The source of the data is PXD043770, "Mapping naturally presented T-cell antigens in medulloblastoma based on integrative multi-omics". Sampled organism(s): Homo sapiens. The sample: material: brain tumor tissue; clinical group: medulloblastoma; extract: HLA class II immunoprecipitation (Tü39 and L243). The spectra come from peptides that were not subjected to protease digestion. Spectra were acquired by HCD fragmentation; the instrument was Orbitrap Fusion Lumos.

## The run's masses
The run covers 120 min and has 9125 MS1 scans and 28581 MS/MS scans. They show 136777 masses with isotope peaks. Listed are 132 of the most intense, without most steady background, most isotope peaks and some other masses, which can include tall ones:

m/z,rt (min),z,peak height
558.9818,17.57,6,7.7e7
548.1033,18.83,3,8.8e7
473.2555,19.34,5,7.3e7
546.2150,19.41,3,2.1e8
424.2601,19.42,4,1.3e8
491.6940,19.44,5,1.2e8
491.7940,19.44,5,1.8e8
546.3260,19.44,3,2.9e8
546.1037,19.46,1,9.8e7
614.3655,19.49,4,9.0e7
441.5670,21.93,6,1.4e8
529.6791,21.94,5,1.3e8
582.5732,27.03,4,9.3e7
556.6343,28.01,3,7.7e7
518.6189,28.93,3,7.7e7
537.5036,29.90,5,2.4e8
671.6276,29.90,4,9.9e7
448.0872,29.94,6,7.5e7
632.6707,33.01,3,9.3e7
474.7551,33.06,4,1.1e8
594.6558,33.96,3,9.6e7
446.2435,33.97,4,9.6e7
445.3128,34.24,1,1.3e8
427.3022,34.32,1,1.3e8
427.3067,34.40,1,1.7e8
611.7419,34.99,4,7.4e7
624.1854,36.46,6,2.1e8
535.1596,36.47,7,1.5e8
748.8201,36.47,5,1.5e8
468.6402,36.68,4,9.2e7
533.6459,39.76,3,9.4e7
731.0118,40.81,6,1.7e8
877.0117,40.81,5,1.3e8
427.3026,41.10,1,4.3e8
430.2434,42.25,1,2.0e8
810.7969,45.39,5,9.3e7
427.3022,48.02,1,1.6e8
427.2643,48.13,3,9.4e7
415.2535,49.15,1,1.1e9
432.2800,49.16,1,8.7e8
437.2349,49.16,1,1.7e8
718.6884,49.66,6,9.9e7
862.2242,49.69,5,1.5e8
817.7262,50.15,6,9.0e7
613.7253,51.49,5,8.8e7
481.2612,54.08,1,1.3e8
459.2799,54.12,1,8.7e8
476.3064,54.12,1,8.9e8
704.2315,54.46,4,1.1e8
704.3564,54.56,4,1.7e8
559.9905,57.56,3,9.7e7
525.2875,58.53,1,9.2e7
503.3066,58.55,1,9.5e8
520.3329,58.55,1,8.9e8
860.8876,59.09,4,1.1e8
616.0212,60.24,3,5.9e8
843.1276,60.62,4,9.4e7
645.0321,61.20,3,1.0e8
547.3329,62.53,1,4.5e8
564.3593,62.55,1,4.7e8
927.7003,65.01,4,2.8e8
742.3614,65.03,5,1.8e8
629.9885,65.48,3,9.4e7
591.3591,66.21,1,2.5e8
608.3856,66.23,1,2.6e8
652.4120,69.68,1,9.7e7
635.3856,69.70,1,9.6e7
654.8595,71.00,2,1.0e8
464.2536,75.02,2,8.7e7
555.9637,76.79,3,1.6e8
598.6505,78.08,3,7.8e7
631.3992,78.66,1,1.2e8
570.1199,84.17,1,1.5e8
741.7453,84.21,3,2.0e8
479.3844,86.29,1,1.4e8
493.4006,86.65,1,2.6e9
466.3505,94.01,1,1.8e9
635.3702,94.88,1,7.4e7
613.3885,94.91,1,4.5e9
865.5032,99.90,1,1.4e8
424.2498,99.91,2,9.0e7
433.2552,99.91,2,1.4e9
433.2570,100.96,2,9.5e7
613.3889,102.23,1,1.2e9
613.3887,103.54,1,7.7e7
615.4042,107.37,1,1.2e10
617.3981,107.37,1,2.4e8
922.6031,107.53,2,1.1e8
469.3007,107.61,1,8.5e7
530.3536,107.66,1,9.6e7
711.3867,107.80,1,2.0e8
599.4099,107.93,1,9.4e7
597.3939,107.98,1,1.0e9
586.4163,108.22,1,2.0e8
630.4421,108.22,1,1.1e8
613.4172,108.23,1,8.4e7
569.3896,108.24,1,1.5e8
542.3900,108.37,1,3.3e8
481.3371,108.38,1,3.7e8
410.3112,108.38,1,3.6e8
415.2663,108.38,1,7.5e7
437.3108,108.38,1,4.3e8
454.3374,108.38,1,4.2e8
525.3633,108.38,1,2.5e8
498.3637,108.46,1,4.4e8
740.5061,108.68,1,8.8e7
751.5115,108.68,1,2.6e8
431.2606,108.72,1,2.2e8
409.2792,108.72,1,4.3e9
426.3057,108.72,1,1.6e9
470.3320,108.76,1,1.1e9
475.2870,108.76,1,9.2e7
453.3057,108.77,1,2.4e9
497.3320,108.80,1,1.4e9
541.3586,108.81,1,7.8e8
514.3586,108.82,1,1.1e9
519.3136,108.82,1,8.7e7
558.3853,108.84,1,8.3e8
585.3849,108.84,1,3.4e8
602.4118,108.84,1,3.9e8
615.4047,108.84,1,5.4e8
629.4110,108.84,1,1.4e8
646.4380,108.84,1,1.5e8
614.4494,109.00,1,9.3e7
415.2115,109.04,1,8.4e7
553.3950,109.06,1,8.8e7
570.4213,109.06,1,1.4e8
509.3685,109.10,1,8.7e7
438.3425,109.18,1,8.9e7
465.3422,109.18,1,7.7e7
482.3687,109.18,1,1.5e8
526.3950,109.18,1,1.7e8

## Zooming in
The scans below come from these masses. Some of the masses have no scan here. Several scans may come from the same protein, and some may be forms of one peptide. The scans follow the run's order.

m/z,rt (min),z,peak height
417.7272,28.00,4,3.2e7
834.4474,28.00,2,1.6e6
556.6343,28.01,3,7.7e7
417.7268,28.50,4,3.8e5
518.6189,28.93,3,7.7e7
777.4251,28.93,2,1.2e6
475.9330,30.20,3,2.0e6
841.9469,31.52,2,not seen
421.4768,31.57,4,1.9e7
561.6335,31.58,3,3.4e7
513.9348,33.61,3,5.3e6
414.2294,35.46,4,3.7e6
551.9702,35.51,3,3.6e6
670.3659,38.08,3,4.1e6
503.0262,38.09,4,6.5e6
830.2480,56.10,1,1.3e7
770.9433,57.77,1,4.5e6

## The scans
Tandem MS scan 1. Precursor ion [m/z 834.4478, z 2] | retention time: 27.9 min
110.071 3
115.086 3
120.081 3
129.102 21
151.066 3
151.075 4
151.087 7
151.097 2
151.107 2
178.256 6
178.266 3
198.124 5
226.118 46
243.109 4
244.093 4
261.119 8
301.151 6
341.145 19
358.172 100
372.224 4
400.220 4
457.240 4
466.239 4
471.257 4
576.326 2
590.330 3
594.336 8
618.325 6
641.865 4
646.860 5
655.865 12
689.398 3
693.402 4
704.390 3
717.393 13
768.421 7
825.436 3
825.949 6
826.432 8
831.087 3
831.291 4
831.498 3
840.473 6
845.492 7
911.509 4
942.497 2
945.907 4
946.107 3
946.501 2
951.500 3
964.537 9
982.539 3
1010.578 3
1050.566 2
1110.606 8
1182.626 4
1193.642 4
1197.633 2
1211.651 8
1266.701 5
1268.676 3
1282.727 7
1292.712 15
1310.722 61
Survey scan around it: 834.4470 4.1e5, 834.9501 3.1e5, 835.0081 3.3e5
Candidate: KGDVAFVKHQTVPQN (almost certain)
Peak annotations: 110.071 [Imm-H]; 120.081 [Imm-F]; 198.124 [int PQ-CO]; 226.118 [int PQ]; 243.109 [y2-H2O]; 244.093 [y2-NH3]; 261.119 [y2]; 301.151 [b3]; 341.145 [y3-NH3]; 358.172 [y3]; 372.224 [a4]; 400.220 [b4]; 457.240 [y4]; 466.239 [int HQTV]; 471.257 [b5]; 590.330 [a6]; 618.325 [b6]; 646.860 [b12-H2O++]; 655.865 [b12++]; 689.398 [a7]; 704.390 [b13++]; 717.393 [b7]; 768.421 [b14++]; 825.436 [precursor-H2O++]; 845.492 [b8]; 951.500 [y8]; 964.537 [b9-H2O]; 982.539 [b9]; 1050.566 [y9]; 1110.606 [b10]; 1193.642 [b11-H2O]; 1197.633 [y10]; 1211.651 [b11]; 1268.676 [y11]; 1282.727 [a12]; 1292.712 [b12-H2O]; 1310.722 [b12]

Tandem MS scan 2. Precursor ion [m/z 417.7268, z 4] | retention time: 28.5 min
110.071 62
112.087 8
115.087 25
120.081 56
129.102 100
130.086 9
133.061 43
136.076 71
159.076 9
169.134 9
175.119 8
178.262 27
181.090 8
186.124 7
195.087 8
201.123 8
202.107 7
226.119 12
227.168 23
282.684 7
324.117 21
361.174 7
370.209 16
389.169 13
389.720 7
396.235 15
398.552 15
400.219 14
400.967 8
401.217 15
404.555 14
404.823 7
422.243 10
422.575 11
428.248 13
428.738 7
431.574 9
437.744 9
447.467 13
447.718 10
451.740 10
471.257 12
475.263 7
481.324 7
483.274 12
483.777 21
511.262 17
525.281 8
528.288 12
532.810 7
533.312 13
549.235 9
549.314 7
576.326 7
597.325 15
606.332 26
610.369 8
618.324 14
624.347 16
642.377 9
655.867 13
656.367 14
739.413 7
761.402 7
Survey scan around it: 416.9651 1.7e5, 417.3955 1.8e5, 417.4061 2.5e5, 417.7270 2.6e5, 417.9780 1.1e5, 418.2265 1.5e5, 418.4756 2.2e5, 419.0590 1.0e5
The same neutral mass as scan 1, in a different charge state. Shared peaks include scan 1's b4, b5, b6 and b12++.
Candidate: KGDVAFVKHQTVPQN (almost certain)
Peak annotations: 110.071 [Imm-H]; 120.081 [Imm-F]; 133.061 [y1]; 186.124 [b2]; 400.219 [b4]; 404.555 [b11+++]; 471.257 [b5]; 597.325 [b11-H2O++]; 606.332 [b11++]; 618.324 [b6]; 655.867 [b12++]; 656.367 [b12++ isotope]

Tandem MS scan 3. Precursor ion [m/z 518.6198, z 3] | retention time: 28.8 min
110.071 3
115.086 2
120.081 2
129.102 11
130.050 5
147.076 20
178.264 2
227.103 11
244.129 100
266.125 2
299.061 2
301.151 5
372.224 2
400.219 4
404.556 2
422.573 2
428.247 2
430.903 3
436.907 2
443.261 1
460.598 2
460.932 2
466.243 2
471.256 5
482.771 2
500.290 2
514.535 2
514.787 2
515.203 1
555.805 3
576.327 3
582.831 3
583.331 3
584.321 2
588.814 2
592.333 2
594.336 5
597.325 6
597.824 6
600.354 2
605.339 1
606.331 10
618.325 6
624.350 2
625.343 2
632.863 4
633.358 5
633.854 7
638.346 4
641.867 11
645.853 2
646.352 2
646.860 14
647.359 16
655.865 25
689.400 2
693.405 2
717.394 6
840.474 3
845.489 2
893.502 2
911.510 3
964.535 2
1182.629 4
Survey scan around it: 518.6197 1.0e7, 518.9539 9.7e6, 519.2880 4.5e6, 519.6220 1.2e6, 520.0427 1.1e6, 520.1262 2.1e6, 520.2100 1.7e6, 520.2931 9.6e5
Relative to scan 2, the neutral mass is about 114.04 Da lighter. The peaks in common include scan 2's b4, b5, b6, b11++ and b12++.
Candidate: KGDVAFVKHQTVPQ (almost certain)
Peak annotations: 110.071 [Imm-H]; 120.081 [Imm-F]; 130.050 [y1-NH3]; 147.076 [y1]; 227.103 [y2-NH3]; 244.129 [y2]; 266.125 [int HQ]; 301.151 [b3]; 372.224 [a4]; 400.219 [b4]; 443.261 [a5]; 466.243 [int HQTV]; 471.256 [b5]; 482.771 [b9-H2O++]; 555.805 [b10++]; 597.325 [b11-H2O++]; 597.824 [b11-H2O++ isotope]; 606.331 [b11++]; 618.325 [b6]; 646.860 [b12-H2O++]; 647.359 [b12-H2O++ isotope]; 655.865 [b12++]; 689.400 [a7]; 717.394 [b7]; 845.489 [b8]; 964.535 [b9-H2O]

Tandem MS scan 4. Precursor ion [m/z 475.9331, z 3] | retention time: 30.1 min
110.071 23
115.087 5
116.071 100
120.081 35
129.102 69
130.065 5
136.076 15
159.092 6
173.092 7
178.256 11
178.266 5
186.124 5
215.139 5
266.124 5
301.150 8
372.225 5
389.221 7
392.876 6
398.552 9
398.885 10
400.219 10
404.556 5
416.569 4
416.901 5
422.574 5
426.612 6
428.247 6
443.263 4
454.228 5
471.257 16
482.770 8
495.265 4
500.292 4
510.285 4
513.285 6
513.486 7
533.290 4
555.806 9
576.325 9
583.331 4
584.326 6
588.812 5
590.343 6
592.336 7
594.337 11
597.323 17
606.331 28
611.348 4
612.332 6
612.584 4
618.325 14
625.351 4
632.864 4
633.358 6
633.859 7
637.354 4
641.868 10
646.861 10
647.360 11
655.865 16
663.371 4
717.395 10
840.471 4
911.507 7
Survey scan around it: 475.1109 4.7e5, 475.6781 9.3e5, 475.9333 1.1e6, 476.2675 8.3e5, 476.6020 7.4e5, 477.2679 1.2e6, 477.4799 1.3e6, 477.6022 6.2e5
Relative to scan 3, this peptide measures about 128.06 Da lighter. Shared peaks include scan 3's b3, b4, b5, b6, b7, b10++, b11++ and b12++. Shifted by that mass: scan 3's y2 to 116.071 (y1 here).
Candidate: KGDVAFVKHQTVP (almost certain)
Peak annotations: 110.071 [Imm-H]; 116.071 [y1]; 120.081 [Imm-F]; 186.124 [b2]; 215.139 [y2]; 266.124 [int HQ]; 301.150 [b3]; 372.225 [a4]; 400.219 [b4]; 443.263 [a5]; 454.228 [b5-NH3]; 471.257 [b5]; 482.770 [b9-H2O++]; 495.265 [int KHQT]; 555.806 [b10++]; 597.323 [b11-H2O++]; 606.331 [b11++]; 618.325 [b6]; 646.861 [b12-H2O++]; 647.360 [b12-H2O++ isotope]; 655.865 [b12++]; 717.395 [b7]

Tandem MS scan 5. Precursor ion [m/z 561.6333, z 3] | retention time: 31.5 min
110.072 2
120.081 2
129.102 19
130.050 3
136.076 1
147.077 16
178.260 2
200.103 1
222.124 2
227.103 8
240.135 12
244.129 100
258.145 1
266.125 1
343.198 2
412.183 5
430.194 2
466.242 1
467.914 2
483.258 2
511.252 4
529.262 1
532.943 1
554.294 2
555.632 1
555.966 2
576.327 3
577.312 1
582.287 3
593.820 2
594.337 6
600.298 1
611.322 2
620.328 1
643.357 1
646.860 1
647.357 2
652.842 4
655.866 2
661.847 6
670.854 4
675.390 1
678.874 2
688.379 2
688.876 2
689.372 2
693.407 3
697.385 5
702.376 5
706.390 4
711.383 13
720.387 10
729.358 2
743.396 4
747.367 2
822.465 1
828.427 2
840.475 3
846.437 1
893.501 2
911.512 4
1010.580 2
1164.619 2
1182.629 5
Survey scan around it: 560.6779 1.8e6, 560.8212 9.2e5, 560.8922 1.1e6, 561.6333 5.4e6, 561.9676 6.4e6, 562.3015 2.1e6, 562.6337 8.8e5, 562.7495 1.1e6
Relative to scan 3, this peptide measures about 129.04 Da heavier. Recurring here: scan 3's y1 and y2. Moved by the same mass: that scan's b3 to 430.194 (b4 here), b4 to 529.262 (b5 here), b5 to 600.298 (b6 here), b6 to 747.367 (b7 here), b7 to 846.437 (b8 here).
Candidate: EKGDVAFVKHQTVPQ (almost certain)
Peak annotations: 110.072 [Imm-H]; 120.081 [Imm-F]; 130.050 [y1-NH3]; 147.077 [y1]; 227.103 [y2-NH3]; 240.135 [b2-H2O]; 244.129 [y2]; 258.145 [b2]; 266.125 [int HQ]; 343.198 [y3]; 412.183 [b4-H2O]; 430.194 [b4]; 466.242 [int HQTV]; 511.252 [b5-H2O]; 529.262 [b5]; 554.294 [y5-H2O]; 555.632 [precursor-H2O+++]; 555.966 [precursor-H2O+++ isotope]; 582.287 [b6-H2O]; 600.298 [b6]; 611.322 [b11-H2O++]; 620.328 [b11++]; 661.847 [b12-H2O++]; 670.854 [b12++]; 711.383 [b13-H2O++]; 720.387 [b13++]; 729.358 [b7-H2O]; 747.367 [b7]; 828.427 [b8-H2O]; 846.437 [b8]

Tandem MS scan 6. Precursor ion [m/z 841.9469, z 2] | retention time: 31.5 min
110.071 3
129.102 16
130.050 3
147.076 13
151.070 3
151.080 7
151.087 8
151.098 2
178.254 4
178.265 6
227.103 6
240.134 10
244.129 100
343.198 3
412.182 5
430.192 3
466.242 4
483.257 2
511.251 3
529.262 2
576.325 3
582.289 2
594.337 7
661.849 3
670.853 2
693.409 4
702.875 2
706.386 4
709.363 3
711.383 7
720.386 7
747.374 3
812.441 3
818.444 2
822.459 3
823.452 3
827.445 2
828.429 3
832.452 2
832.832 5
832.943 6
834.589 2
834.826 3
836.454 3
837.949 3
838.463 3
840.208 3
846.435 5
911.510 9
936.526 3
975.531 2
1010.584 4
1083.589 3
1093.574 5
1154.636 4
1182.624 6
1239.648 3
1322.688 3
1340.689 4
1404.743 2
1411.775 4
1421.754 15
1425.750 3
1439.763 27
Same neutral mass as scan 5, at another charge and at about the same time. Shared peaks include that scan's b5, b7, b8, b12++, b13++, y1, y2 and y3.
Candidate: EKGDVAFVKHQTVPQ (almost certain)
Peak annotations: 110.071 [Imm-H]; 130.050 [y1-NH3]; 147.076 [y1]; 227.103 [y2-NH3]; 240.134 [b2-H2O]; 244.129 [y2]; 343.198 [y3]; 412.182 [b4-H2O]; 430.192 [b4]; 466.242 [int HQTV]; 511.251 [b5-H2O]; 529.262 [b5]; 582.289 [b6-H2O]; 661.849 [b12-H2O++]; 670.853 [b12++]; 709.363 [y6]; 711.383 [b13-H2O++]; 720.386 [b13++]; 747.374 [b7]; 818.444 [a8]; 828.429 [b8-H2O]; 832.943 [precursor-H2O++]; 846.435 [b8]; 936.526 [y8]; 1083.589 [y9]; 1093.574 [b10-H2O]; 1154.636 [y10]; 1239.648 [b11]; 1322.688 [b12-H2O]; 1340.689 [b12]; 1411.775 [a13]; 1421.754 [b13-H2O]; 1425.750 [y13]; 1439.763 [b13]

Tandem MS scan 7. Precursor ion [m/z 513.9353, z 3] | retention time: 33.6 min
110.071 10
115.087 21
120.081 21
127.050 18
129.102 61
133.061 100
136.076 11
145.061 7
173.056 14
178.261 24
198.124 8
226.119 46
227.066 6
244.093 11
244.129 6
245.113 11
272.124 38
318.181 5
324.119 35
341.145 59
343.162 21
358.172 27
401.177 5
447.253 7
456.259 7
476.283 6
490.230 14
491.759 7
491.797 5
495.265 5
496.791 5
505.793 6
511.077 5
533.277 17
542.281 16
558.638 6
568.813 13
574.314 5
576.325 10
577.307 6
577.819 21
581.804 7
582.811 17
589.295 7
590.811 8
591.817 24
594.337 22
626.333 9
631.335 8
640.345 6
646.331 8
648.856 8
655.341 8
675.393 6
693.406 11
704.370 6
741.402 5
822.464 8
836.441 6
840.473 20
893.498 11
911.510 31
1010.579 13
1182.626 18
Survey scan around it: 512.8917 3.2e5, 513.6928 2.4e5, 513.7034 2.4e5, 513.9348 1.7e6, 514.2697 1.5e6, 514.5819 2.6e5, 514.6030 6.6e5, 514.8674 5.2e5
Relative to scan 2, this peptide measures about 128.09 Da lighter. The peaks in common include that scan's y1. Shifted by that mass, divided by the ion's charge: that scan's b4 to 272.124 (b3 here), b5 to 343.162 (b4 here), b6 to 490.230 (b5 here), b11++ to 542.281 (b10++ here), b12++ to 591.817 (b11++ here).
Candidate: GDVAFVKHQTVPQN (almost certain)
Peak annotations: 110.071 [Imm-H]; 120.081 [Imm-F]; 133.061 [y1]; 145.061 [a2]; 173.056 [b2]; 198.124 [int PQ-CO]; 226.119 [int PQ]; 244.093 [y2-NH3]; 244.129 [a3]; 272.124 [b3]; 318.181 [int VAF]; 341.145 [y3-NH3]; 343.162 [b4]; 358.172 [y3]; 490.230 [b5]; 491.759 [b9++]; 495.265 [int KHQT]; 533.277 [b10-H2O++]; 542.281 [b10++]; 582.811 [b11-H2O++]; 589.295 [b6]; 590.811 [y10-NH3++]; 591.817 [b11++]; 626.333 [y11-NH3++]; 631.335 [b12-H2O++]; 640.345 [b12++]; 704.370 [b13++]; 836.441 [b8-H2O]; 1182.626 [b11]

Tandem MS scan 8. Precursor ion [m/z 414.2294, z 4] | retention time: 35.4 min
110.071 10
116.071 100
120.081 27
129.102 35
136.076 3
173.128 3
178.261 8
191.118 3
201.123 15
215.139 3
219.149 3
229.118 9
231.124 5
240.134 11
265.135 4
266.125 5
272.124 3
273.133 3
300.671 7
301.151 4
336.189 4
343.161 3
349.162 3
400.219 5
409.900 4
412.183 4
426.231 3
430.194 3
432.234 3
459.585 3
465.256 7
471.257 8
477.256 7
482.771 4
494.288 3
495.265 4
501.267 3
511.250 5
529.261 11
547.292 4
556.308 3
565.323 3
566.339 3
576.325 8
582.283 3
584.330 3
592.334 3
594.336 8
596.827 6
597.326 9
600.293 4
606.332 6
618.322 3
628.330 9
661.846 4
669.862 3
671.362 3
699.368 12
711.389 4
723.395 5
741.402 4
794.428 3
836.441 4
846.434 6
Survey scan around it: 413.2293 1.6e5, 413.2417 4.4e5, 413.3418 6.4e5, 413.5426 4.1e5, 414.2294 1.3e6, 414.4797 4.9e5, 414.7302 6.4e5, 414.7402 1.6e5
Relative to scan 4, the neutral mass is about 228.11 Da heavier. Shared peaks include scan 4's y1 and y2. Moved by the same mass, divided by the ion's charge: that scan's b3 to 529.261 (b5 here), b4 to 628.330 (b6 here), b5 to 699.368 (b7 here), b6 to 846.434 (b8 here), b10++ to 669.862 (b12++ here).
Candidate: VEKGDVAFVKHQTVP (almost certain)
Peak annotations: 110.071 [Imm-H]; 116.071 [y1]; 120.081 [Imm-F]; 201.123 [a2]; 215.139 [y2]; 229.118 [b2]; 265.135 [b5++]; 266.125 [int HQ]; 272.124 [int GDV]; 301.151 [int KGD]; 343.161 [int GDVA]; 400.219 [int KGDV]; 426.231 [y4-H2O]; 430.194 [int EKGD]; 495.265 [int KHQT]; 501.267 [a5]; 511.250 [b5-H2O]; 529.261 [b5]; 596.827 [b11-H2O++]; 628.330 [b6]; 669.862 [b12++]; 699.368 [b7]; 846.434 [b8]

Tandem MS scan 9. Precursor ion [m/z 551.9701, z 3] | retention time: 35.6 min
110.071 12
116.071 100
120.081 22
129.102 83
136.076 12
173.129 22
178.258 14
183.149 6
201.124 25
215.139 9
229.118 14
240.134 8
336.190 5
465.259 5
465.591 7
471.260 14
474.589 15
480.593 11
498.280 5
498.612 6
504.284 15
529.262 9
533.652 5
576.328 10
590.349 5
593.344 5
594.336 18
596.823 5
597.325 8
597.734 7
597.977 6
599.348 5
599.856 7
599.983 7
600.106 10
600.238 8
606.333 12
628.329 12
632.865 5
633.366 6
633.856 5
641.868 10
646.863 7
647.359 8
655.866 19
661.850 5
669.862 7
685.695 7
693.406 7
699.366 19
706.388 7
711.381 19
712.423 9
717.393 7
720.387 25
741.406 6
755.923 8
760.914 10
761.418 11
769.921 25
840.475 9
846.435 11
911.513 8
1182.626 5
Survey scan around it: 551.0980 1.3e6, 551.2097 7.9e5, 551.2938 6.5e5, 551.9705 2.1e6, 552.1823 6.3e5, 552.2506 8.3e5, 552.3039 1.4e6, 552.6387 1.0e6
Same neutral mass as scan 8, in a different charge state and at about the same time. Recurring here: that scan's b2, b5, b6, b7, b8, b12++, y1 and y2.
Candidate: VEKGDVAFVKHQTVP (almost certain)
Peak annotations: 110.071 [Imm-H]; 116.071 [y1]; 120.081 [Imm-F]; 201.124 [a2]; 215.139 [y2]; 229.118 [b2]; 529.262 [b5]; 596.823 [b11-H2O++]; 597.325 [b11-NH3++]; 628.329 [b6]; 669.862 [b12++]; 699.366 [b7]; 711.381 [b13-H2O++]; 720.387 [b13++]; 760.914 [b14-H2O++]; 761.418 [b14-H2O++ isotope]; 769.921 [b14++]; 846.435 [b8]

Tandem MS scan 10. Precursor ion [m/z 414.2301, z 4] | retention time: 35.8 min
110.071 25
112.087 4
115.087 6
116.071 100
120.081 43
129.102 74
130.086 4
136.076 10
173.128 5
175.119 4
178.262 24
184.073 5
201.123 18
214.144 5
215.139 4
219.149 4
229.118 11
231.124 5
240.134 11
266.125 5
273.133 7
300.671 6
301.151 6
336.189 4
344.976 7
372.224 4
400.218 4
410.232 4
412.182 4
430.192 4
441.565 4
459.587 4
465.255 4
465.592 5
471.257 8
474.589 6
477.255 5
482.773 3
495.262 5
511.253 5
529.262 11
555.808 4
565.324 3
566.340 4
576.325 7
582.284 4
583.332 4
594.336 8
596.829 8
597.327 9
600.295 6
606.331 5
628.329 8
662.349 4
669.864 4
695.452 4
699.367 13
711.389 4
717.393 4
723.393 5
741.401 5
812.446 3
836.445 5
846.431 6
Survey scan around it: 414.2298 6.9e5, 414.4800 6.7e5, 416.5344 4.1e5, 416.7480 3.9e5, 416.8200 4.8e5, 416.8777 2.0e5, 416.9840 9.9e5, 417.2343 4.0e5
The same precursor as scan 8 and at about the same time. Recurring here: scan 8's b2, b5, b6, b7, b8, b12++, y1 and y2.
Candidate: VEKGDVAFVKHQTVP (almost certain)
Peak annotations: 110.071 [Imm-H]; 116.071 [y1]; 120.081 [Imm-F]; 201.123 [a2]; 215.139 [y2]; 229.118 [b2]; 266.125 [int HQ]; 301.151 [int KGD]; 400.218 [int KGDV]; 430.192 [int EKGD]; 511.253 [b5-H2O]; 529.262 [b5]; 596.829 [b11-H2O++]; 597.327 [b11-H2O++ isotope]; 628.329 [b6]; 669.864 [b12++]; 699.367 [b7]; 846.431 [b8]

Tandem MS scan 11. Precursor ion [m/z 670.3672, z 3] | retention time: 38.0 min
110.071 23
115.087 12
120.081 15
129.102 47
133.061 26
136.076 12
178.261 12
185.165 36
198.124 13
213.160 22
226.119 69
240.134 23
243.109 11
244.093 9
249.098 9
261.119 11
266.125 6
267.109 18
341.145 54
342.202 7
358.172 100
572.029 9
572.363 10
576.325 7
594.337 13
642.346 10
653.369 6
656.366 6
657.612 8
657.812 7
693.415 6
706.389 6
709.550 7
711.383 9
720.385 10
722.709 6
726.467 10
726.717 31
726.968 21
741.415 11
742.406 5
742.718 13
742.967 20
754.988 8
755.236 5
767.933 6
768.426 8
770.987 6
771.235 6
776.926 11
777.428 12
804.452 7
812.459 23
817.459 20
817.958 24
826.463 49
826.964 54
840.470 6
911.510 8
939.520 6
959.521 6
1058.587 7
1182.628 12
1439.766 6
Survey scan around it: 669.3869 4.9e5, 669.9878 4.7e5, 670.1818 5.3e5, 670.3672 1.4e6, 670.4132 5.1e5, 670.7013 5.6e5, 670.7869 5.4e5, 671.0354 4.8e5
Compared with scan 1, the neutral mass is about 341.20 Da heavier. Shared peaks include that scan's y2 and y3. Moved by the same mass: scan 1's b3 to 642.346 (b6 here), b4 to 741.415 (b7 here), b5 to 812.459 (b8 here), b6 to 959.521 (b9 here), b7 to 1058.587 (b10 here).
Candidate: LVEKGDVAFVKHQTVPQN (almost certain)
Peak annotations: 110.071 [Imm-H]; 120.081 [Imm-F]; 133.061 [y1]; 185.165 [a2]; 198.124 [int PQ-CO]; 213.160 [b2]; 226.119 [int PQ]; 243.109 [y2-H2O]; 244.093 [y2-NH3]; 261.119 [y2]; 266.125 [int HQ]; 341.145 [y3-NH3]; 342.202 [b3]; 358.172 [y3]; 642.346 [b6]; 653.369 [b12-H2O++]; 741.415 [b7]; 776.926 [b14++]; 777.428 [b14++ isotope]; 812.459 [b8]; 817.459 [b15-H2O++]; 817.958 [b15-H2O++ isotope]; 826.463 [b15++]; 826.964 [b15++ isotope]; 959.521 [b9]; 1058.587 [b10]

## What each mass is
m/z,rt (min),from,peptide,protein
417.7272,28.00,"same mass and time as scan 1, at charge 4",KGDVAFVKHQTVPQN,TF
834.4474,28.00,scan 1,KGDVAFVKHQTVPQN,TF
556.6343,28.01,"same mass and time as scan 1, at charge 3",KGDVAFVKHQTVPQN,TF
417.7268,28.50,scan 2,KGDVAFVKHQTVPQN,TF
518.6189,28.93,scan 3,KGDVAFVKHQTVPQ,TF
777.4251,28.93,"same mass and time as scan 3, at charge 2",KGDVAFVKHQTVPQ,TF
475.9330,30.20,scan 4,KGDVAFVKHQTVP,TF
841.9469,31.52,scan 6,EKGDVAFVKHQTVPQ,TF
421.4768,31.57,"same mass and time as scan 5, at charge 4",EKGDVAFVKHQTVPQ,TF
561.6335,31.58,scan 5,EKGDVAFVKHQTVPQ,TF
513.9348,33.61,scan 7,GDVAFVKHQTVPQN,TF
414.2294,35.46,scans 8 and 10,VEKGDVAFVKHQTVP,TF
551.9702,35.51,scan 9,VEKGDVAFVKHQTVP,TF
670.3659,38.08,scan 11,LVEKGDVAFVKHQTVPQN,TF
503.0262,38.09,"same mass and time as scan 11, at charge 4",LVEKGDVAFVKHQTVPQN,TF
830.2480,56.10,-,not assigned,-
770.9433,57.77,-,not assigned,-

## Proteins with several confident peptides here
- Scans 1, 2, 3, 4, 5, 6, 7, 8, 9, 10 and 11: 7 peptides of Serotransferrin (TF, P02787). These scans cover residues 543-560 of its 698 residues.